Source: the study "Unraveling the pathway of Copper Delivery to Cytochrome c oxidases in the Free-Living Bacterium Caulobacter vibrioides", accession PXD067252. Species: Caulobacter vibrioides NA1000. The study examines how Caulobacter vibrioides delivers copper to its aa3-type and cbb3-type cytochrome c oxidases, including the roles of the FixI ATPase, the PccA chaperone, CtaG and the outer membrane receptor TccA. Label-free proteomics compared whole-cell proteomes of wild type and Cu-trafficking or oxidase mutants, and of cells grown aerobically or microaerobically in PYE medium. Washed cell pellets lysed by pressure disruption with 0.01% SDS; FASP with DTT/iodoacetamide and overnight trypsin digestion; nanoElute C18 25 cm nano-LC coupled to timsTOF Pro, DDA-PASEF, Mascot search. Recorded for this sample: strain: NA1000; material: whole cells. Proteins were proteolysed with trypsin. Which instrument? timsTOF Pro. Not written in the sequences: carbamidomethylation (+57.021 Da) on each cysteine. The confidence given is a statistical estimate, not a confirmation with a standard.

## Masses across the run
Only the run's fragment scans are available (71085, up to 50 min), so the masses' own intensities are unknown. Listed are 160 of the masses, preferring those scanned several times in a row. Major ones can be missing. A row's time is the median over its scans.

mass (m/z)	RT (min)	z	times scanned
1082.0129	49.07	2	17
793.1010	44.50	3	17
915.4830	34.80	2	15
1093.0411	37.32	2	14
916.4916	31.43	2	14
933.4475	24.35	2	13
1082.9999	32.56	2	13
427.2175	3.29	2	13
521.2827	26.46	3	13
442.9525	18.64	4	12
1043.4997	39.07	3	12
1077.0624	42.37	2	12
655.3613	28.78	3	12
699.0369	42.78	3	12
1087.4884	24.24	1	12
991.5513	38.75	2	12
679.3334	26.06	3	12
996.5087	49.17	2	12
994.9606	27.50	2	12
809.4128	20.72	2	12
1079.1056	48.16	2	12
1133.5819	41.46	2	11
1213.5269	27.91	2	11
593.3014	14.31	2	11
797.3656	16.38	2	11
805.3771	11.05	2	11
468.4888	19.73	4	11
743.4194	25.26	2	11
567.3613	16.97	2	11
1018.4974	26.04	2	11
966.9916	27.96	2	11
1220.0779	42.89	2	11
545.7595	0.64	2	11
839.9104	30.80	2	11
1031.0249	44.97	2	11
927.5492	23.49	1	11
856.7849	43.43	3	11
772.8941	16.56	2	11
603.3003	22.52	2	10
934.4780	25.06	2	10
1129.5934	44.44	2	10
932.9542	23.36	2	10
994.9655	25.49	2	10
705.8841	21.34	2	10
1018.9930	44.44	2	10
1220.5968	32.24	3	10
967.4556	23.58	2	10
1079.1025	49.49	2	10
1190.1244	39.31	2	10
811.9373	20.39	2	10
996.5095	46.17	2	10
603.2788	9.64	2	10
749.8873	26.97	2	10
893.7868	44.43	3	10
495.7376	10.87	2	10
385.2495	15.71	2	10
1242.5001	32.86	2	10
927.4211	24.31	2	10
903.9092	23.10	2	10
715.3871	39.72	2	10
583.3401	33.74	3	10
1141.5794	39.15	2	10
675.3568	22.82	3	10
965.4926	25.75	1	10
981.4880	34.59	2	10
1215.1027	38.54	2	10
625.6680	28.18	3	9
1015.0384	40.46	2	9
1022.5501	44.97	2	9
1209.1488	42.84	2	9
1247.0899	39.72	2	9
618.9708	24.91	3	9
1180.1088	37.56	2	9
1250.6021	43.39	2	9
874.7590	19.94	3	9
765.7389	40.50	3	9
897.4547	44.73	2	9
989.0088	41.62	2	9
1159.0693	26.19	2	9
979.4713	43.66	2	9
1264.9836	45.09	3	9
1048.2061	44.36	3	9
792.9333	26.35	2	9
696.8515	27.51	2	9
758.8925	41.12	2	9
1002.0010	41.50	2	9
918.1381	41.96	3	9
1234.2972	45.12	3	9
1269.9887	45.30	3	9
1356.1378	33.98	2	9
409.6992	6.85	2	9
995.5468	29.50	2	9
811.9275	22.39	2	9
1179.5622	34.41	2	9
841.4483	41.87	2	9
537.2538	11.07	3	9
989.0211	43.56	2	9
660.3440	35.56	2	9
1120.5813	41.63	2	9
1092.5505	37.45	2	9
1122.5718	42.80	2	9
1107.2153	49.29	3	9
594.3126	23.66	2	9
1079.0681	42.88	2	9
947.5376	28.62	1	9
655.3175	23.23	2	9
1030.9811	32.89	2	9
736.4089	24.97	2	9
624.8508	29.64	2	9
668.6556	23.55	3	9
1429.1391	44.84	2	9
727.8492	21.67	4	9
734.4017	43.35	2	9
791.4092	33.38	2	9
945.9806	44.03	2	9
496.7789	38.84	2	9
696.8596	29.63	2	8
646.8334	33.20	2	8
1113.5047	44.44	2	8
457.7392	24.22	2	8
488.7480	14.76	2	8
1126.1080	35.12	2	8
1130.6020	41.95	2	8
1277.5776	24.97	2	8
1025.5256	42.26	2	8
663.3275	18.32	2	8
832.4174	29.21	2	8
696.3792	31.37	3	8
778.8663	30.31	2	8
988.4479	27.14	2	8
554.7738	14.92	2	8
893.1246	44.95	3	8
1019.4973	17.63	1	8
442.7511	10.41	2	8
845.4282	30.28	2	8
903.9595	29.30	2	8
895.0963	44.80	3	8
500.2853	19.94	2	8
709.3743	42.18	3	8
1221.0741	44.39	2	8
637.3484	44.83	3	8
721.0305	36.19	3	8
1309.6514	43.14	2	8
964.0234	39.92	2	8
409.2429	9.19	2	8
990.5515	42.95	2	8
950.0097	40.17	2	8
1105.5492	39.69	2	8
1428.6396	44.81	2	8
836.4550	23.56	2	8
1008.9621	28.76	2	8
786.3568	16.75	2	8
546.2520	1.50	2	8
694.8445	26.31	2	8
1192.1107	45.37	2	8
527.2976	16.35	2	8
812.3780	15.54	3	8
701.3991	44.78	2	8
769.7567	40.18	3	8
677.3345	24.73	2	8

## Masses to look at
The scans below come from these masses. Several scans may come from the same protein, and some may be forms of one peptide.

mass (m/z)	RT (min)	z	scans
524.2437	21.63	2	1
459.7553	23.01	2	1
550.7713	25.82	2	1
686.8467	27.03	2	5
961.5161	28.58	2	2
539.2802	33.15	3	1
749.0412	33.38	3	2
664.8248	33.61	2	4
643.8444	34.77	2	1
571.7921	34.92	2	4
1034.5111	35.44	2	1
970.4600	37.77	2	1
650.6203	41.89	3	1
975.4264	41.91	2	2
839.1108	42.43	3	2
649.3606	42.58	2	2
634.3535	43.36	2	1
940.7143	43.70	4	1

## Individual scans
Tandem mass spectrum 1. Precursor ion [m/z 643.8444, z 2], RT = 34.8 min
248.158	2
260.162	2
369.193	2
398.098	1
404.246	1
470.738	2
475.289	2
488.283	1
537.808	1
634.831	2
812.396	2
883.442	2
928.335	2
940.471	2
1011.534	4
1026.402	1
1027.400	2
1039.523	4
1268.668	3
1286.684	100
Assignments: 248.158 = y2 | 369.193 = b3 | 404.246 = y4 | 470.738 = b9^2 | 475.289 = y5 | 537.808 = y10^2 | 634.831 = prec-18^2 | 812.396 = b7 | 883.442 = b8 | 940.471 = b9 | 1011.534 = a10 | 1039.523 = b10 | 1286.684 = prec
Candidate: PDRAPQFAGVTK
P(correct): 0.99
Alternatives: none close

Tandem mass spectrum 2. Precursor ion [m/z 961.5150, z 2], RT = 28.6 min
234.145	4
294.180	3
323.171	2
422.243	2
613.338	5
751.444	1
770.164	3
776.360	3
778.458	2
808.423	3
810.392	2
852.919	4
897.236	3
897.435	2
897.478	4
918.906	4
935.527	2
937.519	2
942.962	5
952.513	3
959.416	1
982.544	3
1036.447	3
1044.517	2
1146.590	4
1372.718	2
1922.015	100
Assignments: 234.145 = y2 | 323.171 = b4 | 422.243 = b5 | 778.458 = b8 | 897.478 = y17^2 | 952.513 = prec-18^2 | 1372.718 = y13
Candidate: GAPPVKDLTPSGPTIQESK
P(correct): 0.90
Alternatives: none close

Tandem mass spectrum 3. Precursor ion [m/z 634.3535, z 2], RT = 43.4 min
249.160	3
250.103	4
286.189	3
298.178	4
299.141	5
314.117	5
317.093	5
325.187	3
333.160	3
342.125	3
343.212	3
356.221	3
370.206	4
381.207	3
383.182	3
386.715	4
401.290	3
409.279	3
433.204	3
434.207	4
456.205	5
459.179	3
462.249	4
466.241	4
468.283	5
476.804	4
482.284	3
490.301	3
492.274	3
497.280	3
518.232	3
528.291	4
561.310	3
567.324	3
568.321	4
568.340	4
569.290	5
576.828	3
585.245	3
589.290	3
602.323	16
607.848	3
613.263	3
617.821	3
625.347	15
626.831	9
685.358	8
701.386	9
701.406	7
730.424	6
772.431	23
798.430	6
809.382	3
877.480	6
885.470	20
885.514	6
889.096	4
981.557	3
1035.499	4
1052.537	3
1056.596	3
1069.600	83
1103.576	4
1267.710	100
Assignments: 286.189 = y2-17 | 298.178 = int PSI | 386.715 = y7^2 | 468.283 = int PSIAV | 497.280 = y4-18 | 561.310 = b11^2 | 567.324 = b6 | 576.828 = y11-18^2 | 602.323 = y5 | 625.347 = prec-18^2 | 701.386 = y6 | 772.431 = y7 | 885.514 = y8 | 1069.600 = y10 | 1103.576 = b11-18
Candidate: PTPSIAVSPDRK
P(correct): 0.99
Alternatives: none close

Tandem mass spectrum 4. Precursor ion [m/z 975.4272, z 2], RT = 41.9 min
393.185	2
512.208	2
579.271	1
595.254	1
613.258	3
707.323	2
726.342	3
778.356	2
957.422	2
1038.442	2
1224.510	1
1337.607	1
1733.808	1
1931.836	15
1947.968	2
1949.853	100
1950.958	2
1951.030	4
Assignments: 393.185 = y3 | 512.208 = b5 | 579.271 = y4 | 595.254 = b6-18 | 613.258 = b6 | 707.323 = y5 | 726.342 = b7 | 778.356 = y6 | 1038.442 = y8 | 1224.510 = y9 | 1337.607 = y10 | 1733.808 = y14 | 1949.853 = prec
Candidate: ESTGHTLWEMAQWMDK
P(correct): 0.90
Alternatives: none close

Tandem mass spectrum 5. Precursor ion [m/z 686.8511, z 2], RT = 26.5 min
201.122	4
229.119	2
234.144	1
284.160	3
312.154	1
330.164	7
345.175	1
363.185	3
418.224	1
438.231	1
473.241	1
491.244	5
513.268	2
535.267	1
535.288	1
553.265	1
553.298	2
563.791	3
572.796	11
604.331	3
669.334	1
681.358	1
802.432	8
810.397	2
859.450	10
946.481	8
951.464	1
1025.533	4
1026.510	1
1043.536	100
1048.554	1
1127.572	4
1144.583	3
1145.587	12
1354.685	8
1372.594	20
Assignments: 201.122 = a2 | 229.119 = b2 | 234.144 = y2 | 312.154 = b3-18 | 330.164 = b3 | 345.175 = y3-18 | 363.185 = y3 | 473.241 = y4-18 | 491.244 = y4 | 513.268 = y10-18^2 | 553.265 = b6-18 | 553.298 = int PSGPTI | 563.791 = y11-18^2 | 572.796 = y11^2 | 604.331 = y5 | 802.432 = y7 | 859.450 = y8 | 946.481 = y9 | 1025.533 = y10-18 | 1026.510 = y10-17 | 1043.536 = y10 | 1144.583 = y11
Candidate: DLTPSGPTIQESK
P(correct): 0.99
Alternatives: none close

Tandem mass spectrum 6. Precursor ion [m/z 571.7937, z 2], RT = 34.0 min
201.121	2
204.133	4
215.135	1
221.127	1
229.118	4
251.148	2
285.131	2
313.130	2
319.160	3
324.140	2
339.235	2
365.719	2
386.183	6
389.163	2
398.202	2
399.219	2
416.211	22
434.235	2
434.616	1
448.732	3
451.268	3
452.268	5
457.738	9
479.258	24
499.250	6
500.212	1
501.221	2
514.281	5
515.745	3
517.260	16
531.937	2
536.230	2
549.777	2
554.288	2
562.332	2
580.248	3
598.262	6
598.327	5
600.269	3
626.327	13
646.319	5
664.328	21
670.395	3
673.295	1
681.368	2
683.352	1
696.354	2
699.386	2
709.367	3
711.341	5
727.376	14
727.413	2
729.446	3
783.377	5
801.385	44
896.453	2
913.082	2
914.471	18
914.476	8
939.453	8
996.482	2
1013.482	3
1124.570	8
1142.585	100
Assignments: 201.121 = a2 | 204.133 = y2 | 229.118 = b2 | 251.148 = int LH | 285.131 = int HF | 319.160 = y3 | 386.183 = int HFT | 398.202 = y4-18 | 416.211 = y4 | 448.732 = y8-18^2 | 451.268 = a4 | 457.738 = y8^2 | 479.258 = b4 | 499.250 = y5-18 | 514.281 = y9^2 | 517.260 = y5 | 626.327 = b5 | 646.319 = y6-18 | 664.328 = y6 | 709.367 = b6-18 | 727.376 = b6 | 783.377 = y7-18 | 801.385 = y7 | 896.453 = y8-18 | 914.471 = y8 | 939.453 = b8 | 996.482 = b9 | 1142.585 = prec
Candidate: DLLHFTPDGK
P(correct): 0.99
Alternatives: none close

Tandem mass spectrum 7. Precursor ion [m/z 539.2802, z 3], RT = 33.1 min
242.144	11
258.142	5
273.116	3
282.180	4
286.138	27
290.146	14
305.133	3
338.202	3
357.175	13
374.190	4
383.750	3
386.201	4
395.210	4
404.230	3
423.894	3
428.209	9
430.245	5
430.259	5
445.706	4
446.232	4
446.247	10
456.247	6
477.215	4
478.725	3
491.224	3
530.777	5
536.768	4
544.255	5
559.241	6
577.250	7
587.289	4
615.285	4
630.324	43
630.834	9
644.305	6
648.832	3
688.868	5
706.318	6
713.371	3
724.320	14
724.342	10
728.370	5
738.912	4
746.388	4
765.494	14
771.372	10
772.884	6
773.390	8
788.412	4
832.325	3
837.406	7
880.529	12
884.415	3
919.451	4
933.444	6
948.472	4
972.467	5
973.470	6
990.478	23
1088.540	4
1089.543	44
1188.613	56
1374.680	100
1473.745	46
Assignments: 273.116 = y2-17 | 286.138 = int AVD | 290.146 = y2 | 357.175 = b4 | 428.209 = b5 | 446.247 = y3 | 536.768 = y10-17^2 | 544.255 = y4-17 | 615.285 = y5-17 | 630.324 = y12^2 | 713.371 = y6-18 | 728.370 = y14-18^2 | 771.372 = y7-17 | 772.884 = y15^2 | 773.390 = y15^2 iso1 | 788.412 = y7 | 919.451 = y8 | 972.467 = y9-18 | 990.478 = y9 | 1089.543 = y10 | 1188.613 = y11 | 1374.680 = y13 | 1473.745 = y14
Candidate: AAVDAVVAMGVADRDR
P(correct): 0.99
Alternatives: none close

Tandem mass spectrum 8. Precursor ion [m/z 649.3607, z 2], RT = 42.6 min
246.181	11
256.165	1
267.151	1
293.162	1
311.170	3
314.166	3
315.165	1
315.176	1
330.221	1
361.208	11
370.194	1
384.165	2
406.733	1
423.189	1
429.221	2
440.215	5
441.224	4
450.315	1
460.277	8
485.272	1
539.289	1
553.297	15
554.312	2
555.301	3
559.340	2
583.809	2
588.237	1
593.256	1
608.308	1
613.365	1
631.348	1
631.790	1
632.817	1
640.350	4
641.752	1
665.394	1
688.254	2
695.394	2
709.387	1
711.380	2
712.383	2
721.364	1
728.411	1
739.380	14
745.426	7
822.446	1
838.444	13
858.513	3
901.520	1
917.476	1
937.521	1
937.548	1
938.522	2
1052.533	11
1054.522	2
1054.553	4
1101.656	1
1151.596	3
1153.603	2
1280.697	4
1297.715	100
Assignments: 246.181 = y2 | 293.162 = b3-18 | 311.170 = b3 | 361.208 = y3 | 423.189 = b4-17 | 440.215 = b4 | 460.277 = y4 | 485.272 = y8-18^2 | 553.297 = b5 | 559.340 = y5 | 640.350 = prec-18^2 | 711.380 = a6 | 721.364 = b6-18 | 728.411 = y6-17 | 739.380 = b6 | 745.426 = y6 | 838.444 = b7 | 858.513 = y7 | 937.521 = b8 | 1052.533 = b9 | 1151.596 = b10 | 1297.715 = prec
Candidate: QS(-h2o)LELWVVDVK
P(correct): 0.65
Alternatives: QSLE(-h2o)LWVVDVK (prob. 0.20); something unlisted (prob. 0.15)
The fragments leave the site open.

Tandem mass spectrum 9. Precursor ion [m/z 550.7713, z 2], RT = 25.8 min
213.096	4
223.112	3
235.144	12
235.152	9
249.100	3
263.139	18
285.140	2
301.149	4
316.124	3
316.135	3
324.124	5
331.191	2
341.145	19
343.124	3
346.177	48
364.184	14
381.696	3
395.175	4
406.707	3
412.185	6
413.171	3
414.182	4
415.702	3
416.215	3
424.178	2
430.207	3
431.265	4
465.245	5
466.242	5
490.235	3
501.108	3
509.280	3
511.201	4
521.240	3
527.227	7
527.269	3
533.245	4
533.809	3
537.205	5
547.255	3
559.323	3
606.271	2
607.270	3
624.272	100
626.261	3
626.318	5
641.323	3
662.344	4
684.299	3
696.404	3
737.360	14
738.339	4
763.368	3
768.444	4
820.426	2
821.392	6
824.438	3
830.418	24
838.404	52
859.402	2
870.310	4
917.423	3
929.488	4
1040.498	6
Assignments: 213.096 = y2 | 235.144 = a2 | 263.139 = b2 | 341.145 = int PNE | 346.177 = b3-18 | 364.184 = b3 | 395.175 = y4-18 | 413.171 = y4 | 527.227 = y5 | 606.271 = y6-18 | 624.272 = y6 | 737.360 = y7 | 821.392 = y8-17 | 838.404 = y8
Candidate: YVTLPNEAHG
P(correct): 0.99
Alternatives: none close

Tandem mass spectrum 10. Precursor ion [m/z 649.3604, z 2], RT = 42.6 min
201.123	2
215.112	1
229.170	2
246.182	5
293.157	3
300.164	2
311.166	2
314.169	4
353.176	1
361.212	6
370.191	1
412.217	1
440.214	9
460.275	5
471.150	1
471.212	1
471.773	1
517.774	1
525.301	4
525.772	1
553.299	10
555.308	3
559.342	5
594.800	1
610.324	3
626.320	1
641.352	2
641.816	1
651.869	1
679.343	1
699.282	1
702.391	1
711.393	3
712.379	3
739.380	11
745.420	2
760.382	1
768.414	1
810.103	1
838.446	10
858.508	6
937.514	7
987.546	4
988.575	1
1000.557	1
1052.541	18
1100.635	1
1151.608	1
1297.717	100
Assignments: 246.182 = y2 | 293.157 = b3-18 | 311.166 = b3 | 314.169 = int VVD | 361.212 = y3 | 412.217 = a4 | 440.214 = b4 | 460.275 = y4 | 525.301 = a5 | 553.299 = b5 | 559.342 = y5 | 739.380 = b6 | 745.420 = y6 | 838.446 = b7 | 858.508 = y7 | 937.514 = b8 | 987.546 = y8 | 1052.541 = b9 | 1100.635 = y9 | 1151.608 = b10 | 1297.717 = prec
Candidate: QS(-h2o)LELWVVDVK
P(correct): 0.85
Alternatives: something unlisted (prob. 0.15)

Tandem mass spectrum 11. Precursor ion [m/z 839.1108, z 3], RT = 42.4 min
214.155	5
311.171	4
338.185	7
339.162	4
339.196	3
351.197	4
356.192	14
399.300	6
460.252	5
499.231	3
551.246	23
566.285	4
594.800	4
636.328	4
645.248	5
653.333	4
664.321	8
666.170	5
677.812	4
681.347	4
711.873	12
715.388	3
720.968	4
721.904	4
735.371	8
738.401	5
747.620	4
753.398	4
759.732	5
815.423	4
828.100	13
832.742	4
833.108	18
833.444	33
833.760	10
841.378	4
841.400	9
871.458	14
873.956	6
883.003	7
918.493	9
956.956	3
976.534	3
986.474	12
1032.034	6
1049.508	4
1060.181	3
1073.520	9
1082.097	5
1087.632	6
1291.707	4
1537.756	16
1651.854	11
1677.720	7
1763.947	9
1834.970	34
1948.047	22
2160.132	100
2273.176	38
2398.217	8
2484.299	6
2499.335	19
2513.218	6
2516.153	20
Assignments: 214.155 = a2 | 338.185 = b3-18 | 339.162 = b3-17 | 356.192 = b3 | 460.252 = y4 | 551.246 = b5-17 | 653.333 = y13-18^2 | 664.321 = b6-17 | 681.347 = b6 | 711.873 = y14^2 | 721.904 = b13^2 | 735.371 = b7-17 | 833.108 = prec-18^3 | 833.444 = prec-17^3 | 871.458 = y9 | 873.956 = y17-17^2 | 986.474 = y10 | 1032.034 = y20^2 | 1073.520 = y11 | 1537.756 = y15 | 1763.947 = y17 | 1834.970 = y18 | 1948.047 = y19 | 2160.132 = y21
Candidate: QLNPDLALIDVHLSDGPTGVDVAR
P(correct): 0.90
Alternatives: none close

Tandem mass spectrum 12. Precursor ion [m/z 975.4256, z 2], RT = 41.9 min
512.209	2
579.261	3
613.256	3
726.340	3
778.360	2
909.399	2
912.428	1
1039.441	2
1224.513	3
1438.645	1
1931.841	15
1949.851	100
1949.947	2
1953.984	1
Same precursor as scan 4 and at about the same time. Shared peaks include that scan's b5, b6, b7, y4, y6 and y9.
Assignments: 512.209 = b5 | 579.261 = y4 | 613.256 = b6 | 726.340 = b7 | 778.360 = y6 | 909.399 = y7 | 912.428 = b8 | 1224.513 = y9 | 1438.645 = y11 | 1949.851 = prec
Candidate: ESTGHTLWEMAQWMDK
P(correct): 0.90
Alternatives: none close

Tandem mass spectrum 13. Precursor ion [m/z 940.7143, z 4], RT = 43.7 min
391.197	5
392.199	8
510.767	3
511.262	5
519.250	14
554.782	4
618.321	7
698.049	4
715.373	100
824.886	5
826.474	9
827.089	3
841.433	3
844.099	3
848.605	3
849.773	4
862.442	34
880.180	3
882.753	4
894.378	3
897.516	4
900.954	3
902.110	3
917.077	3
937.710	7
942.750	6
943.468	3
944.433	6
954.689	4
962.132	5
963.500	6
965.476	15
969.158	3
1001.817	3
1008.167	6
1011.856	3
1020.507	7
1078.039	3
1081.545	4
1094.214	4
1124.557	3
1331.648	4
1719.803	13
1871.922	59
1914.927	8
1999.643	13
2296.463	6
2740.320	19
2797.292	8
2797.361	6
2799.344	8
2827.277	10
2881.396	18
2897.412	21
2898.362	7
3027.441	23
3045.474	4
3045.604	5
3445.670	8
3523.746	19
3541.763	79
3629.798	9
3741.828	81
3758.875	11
Assignments: 391.197 = y3 | 510.767 = y9^2 | 519.250 = y4 | 618.321 = y5 | 715.373 = y6 | 862.442 = y7 | 963.500 = y8 | 1011.856 = y28^3 | 1020.507 = y9 | 2740.320 = b25 | 2797.361 = b26 | 2881.396 = b27-17 | 2898.362 = b27 | 3027.441 = b28-18 | 3045.474 = b28 | 3523.746 = y32-18 | 3541.763 = y32
Candidate: MSPFTYAPNIKDPILLIHGEADDNSGTFPVQSER
P(correct): 0.90
Alternatives: none close

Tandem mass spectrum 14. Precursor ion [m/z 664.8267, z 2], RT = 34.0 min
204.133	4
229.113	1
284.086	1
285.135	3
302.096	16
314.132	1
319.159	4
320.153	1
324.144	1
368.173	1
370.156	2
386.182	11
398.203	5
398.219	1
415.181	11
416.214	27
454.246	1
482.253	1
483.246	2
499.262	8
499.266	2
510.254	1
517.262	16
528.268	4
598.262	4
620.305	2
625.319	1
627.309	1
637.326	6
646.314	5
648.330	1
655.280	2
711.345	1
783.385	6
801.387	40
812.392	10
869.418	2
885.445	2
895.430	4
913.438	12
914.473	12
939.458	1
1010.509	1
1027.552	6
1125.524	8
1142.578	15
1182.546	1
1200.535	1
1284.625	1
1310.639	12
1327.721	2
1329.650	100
Relative to scan 6, the neutral mass is about 186.07 Da heavier. Shared peaks include that scan's y2, y3, y4, y5, y7 and y8. Moved by the same mass: scan 6's b2 to 415.181 (b4 here), b5 to 812.392 (b7 here), b6 to 913.438 (b8 here), b8 to 1125.524 (b10 here), b9 to 1182.546 (b11 here).
Assignments: 204.133 = y2 | 284.086 = b3-18 | 285.135 = int HF | 302.096 = b3 | 314.132 = int TPD | 319.159 = y3 | 368.173 = int HFT-18 | 386.182 = int HFT | 398.203 = y4-18 | 398.219 = int LHF | 415.181 = b4 | 416.214 = y4 | 499.266 = int LHFT | 510.254 = b5-18 | 517.262 = y5 | 528.268 = b5 | 627.309 = y11-18^2 | 646.314 = y6-18 | 783.385 = y7-18 | 801.387 = y7 | 812.392 = b7 | 885.445 = a8 | 895.430 = b8-18 | 913.438 = b8 | 914.473 = y8 | 1010.509 = b9 | 1027.552 = y9 | 1125.524 = b10 | 1142.578 = y10 | 1182.546 = b11
Candidate: GEDLLHFTPDGK
P(correct): 0.99
Alternatives: none close

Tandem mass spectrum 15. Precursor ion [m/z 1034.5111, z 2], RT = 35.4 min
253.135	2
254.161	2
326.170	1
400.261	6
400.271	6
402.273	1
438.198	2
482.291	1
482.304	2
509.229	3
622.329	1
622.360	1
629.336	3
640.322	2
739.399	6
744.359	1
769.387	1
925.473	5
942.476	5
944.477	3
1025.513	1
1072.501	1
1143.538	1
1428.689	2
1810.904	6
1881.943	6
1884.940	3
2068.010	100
Assignments: 400.271 = y3 | 509.229 = b6-18 | 629.336 = y6 | 640.322 = b7 | 739.399 = b8 | 744.359 = y7 | 925.473 = b9 | 1025.513 = prec-18^2 | 1072.501 = y10 | 1143.538 = y11 | 1428.689 = y13 | 1810.904 = y17 | 1881.943 = y18 | 2068.010 = prec
Candidate: ADAPATLVWAEAQDGGDPRK
P(correct): 0.90
Alternatives: none close

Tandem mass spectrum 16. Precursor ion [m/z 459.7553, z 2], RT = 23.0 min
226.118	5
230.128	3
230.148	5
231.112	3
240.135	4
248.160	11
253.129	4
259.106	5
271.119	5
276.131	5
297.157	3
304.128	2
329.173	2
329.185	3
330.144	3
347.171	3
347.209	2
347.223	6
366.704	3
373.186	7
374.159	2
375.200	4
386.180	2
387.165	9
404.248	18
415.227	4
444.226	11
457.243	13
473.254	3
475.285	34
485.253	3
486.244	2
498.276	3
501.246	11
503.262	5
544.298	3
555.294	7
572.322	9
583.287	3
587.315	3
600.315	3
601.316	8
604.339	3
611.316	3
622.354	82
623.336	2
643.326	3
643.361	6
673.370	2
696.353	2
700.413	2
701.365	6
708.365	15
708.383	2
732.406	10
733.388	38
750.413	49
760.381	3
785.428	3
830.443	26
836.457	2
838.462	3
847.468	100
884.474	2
Against scan 1, the neutral mass is about 368.18 Da lighter. The peaks in common include scan 1's y2, y4 and y5. Moved by the same mass: scan 1's b7 to 444.226 (b4 here).
Assignments: 226.118 = int PQ | 230.148 = y2-18 | 248.160 = y2 | 297.157 = b3 | 347.171 = int QFA | 347.223 = y3 | 366.704 = y7-18^2 | 373.186 = int PQF | 375.200 = int FAGV | 404.248 = y4 | 415.227 = y8-18^2 | 444.226 = b4 | 475.285 = y5 | 501.246 = int PQFAG | 600.315 = int PQFAGV | 604.339 = y6-18 | 622.354 = y6 | 732.406 = y7-18 | 733.388 = y7-17 | 750.413 = y7 | 830.443 = y8-17 | 847.468 = y8
Candidate: APQFAGVTK
P(correct): 0.99
Alternatives: none close

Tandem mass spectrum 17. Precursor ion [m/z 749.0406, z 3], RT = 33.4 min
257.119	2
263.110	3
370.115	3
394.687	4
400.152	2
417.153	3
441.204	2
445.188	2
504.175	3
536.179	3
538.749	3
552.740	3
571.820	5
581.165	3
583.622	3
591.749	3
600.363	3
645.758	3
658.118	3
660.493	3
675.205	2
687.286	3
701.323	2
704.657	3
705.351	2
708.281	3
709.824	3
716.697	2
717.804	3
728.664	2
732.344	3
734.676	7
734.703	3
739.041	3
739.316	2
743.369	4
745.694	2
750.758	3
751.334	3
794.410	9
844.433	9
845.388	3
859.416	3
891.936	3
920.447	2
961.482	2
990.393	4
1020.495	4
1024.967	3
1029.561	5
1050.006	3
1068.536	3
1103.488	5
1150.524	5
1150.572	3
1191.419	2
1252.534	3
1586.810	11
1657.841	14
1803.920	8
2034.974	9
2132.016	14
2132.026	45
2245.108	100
Assignments: 571.820 = y11^2 | 743.369 = prec-17^3 | 844.433 = y8 | 1050.006 = b21^2 | 1103.488 = b11 | 1586.810 = y16 | 1657.841 = y17 | 2034.974 = y20 | 2132.026 = y21 | 2245.108 = prec
Candidate: LPDDFAGACGVIGKPYSGHGVK
P(correct): 0.90
Alternatives: none close

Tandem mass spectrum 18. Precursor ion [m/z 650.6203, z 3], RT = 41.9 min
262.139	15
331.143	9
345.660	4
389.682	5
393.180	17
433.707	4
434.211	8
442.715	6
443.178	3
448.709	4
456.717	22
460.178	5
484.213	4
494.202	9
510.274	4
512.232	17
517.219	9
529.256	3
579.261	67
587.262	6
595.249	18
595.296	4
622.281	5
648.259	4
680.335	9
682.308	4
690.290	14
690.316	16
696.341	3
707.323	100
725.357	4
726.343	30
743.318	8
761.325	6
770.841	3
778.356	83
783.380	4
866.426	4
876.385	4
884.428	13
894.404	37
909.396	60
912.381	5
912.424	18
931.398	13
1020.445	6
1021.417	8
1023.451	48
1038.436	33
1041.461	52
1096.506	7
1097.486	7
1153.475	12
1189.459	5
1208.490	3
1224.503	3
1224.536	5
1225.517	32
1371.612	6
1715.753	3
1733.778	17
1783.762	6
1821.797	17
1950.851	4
The same neutral mass as scan 4, at another charge and at about the same time. Recurring here: that scan's b7, y3, y4, y5, y6, y8, y9 and y14.
Assignments: 262.139 = y2 | 331.143 = int MAQ | 389.682 = y6^2 | 393.180 = y3 | 456.717 = b8^2 | 494.202 = b5-18 | 512.232 = b9-18^2 | 579.261 = y4 | 595.249 = b6-18 | 622.281 = b11^2 | 690.290 = y5-17 | 707.323 = y5 | 726.343 = b7 | 761.325 = y6-17 | 770.841 = b13-17^2 | 778.356 = y6 | 884.428 = a8 | 894.404 = b8-18 | 909.396 = y7 | 912.424 = b8 | 1020.445 = y8-18 | 1021.417 = y8-17 | 1023.451 = b9-18 | 1038.436 = y8 | 1041.461 = b9 | 1224.503 = y9 | 1225.517 = b11-18 | 1371.612 = b12 | 1715.753 = y14-18 | 1733.778 = y14
Candidate: ESTGHTLWEMAQWMDK
P(correct): 0.99
Alternatives: none close

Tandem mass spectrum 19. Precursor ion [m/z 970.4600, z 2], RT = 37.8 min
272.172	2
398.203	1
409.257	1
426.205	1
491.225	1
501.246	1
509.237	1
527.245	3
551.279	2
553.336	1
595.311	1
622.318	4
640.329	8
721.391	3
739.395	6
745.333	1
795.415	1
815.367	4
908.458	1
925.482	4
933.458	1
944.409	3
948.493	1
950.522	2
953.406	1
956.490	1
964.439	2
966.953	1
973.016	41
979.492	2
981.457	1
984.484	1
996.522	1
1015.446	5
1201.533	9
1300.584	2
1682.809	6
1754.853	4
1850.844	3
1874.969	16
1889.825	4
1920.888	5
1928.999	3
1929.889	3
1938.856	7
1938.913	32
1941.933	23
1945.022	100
Relative to scan 15, the neutral mass is about 128.10 Da lighter. Shared peaks include scan 15's b7, b8 and b9. Moved by the same mass: scan 15's y3 to 272.172 (y2 here), y6 to 501.246 (y5 here), y10 to 944.409 (y9 here), y11 to 1015.446 (y10 here), y13 to 1300.584 (y12 here).
Assignments: 272.172 = y2 | 398.203 = a5 | 426.205 = b5 | 501.246 = y5 | 509.237 = b6-18 | 527.245 = b6 | 622.318 = b7-18 | 640.329 = b7 | 721.391 = b8-18 | 739.395 = b8 | 815.367 = y8 | 925.482 = b9 | 944.409 = y9 | 996.522 = b10 | 1015.446 = y10 | 1201.533 = y11 | 1300.584 = y12 | 1682.809 = y16 | 1850.844 = y18-18
Candidate: ADAPATLVWAEAQDGGDPR
P(correct): 0.99
Alternatives: none close

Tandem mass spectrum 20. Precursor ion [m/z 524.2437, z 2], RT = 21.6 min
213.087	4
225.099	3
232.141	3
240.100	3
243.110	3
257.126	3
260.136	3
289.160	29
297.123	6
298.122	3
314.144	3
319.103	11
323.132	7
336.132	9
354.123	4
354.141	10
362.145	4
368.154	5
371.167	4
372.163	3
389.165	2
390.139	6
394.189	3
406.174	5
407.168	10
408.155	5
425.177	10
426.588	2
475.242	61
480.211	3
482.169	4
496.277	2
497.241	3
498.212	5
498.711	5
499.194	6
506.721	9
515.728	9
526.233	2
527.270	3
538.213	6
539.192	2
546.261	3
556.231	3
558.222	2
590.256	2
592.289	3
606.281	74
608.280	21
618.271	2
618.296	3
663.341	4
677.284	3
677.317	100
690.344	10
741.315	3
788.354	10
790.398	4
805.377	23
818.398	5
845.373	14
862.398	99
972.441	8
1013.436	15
Assignments: 225.099 = b3-18 | 232.141 = y2 | 243.110 = b3 | 257.126 = int GQA | 289.160 = y3 | 314.144 = int QGQ | 354.141 = b4-17 | 371.167 = b4 | 389.165 = int AMW | 425.177 = b5-17 | 475.242 = y4 | 515.728 = prec-17^2 | 606.281 = y5 | 677.317 = y6 | 741.315 = b7-18 | 788.354 = y7-17 | 805.377 = y7 | 845.373 = y8-17 | 862.398 = y8
Candidate: GQGQAMWGGR
P(correct): 0.99
Alternatives: none close

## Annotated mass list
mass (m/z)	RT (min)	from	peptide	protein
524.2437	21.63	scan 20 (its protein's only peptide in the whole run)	GQGQAMWGGR	argH (rests on one peptide)
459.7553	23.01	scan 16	APQFAGVTK	Aminoacyl peptidase (A0A0H3C9W9)
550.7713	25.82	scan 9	YVTLPNEAHG	Aminoacyl peptidase (A0A0H3C9W9)
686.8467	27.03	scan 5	DLTPSGPTIQESK	Aminoacyl peptidase (A0A0H3C9W9)
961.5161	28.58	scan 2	GAPPVKDLTPSGPTIQESK	Aminoacyl peptidase (A0A0H3C9W9)
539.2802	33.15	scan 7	AAVDAVVAMGVADRDR	Aminoacyl peptidase (A0A0H3C9W9)
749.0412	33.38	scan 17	LPDDFAGACGVIGKPYSGHGVK	lovR
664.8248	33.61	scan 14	GEDLLHFTPDGK	Aminoacyl peptidase (A0A0H3C9W9)
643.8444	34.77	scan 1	PDRAPQFAGVTK	Aminoacyl peptidase (A0A0H3C9W9)
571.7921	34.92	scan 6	DLLHFTPDGK	Aminoacyl peptidase (A0A0H3C9W9)
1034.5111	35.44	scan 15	ADAPATLVWAEAQDGGDPRK	Aminoacyl peptidase (A0A0H3C9W9)
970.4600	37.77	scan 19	ADAPATLVWAEAQDGGDPR	Aminoacyl peptidase (A0A0H3C9W9)
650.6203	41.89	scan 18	ESTGHTLWEMAQWMDK	Aminoacyl peptidase (A0A0H3C9W9)
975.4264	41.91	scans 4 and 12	ESTGHTLWEMAQWMDK	Aminoacyl peptidase (A0A0H3C9W9)
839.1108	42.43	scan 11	QLNPDLALIDVHLSDGPTGVDVAR	lovR
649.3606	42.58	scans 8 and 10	QS(-h2o)LELWVVDVK	Aminoacyl peptidase (A0A0H3C9W9)
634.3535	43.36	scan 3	PTPSIAVSPDRK	Aminoacyl peptidase (A0A0H3C9W9)
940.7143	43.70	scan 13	MSPFTYAPNIKDPILLIHGEADDNSGTFPVQSER	Aminoacyl peptidase (A0A0H3C9W9)

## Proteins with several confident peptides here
- Scans 1, 2, 3, 4, 5, 6, 7, 8, 9, 10, 12, 13, 14, 15, 16, 18 and 19: 14 peptides of Aminoacyl peptidase (CCNA_02753, A0A0H3C9W9). These scans cover residues 48-59, 146-156, 195-213, 336-355, 446-457, 541-552, 658-673, 732-765, 779-788 and 793-808 of its 819 residues.
- Scans 11 and 17: 2 peptides of Two-component receiver domain protein LovR (lovR, A0A0H3C6F4). These scans cover residues 48-71 and 91-112 of its 152 residues.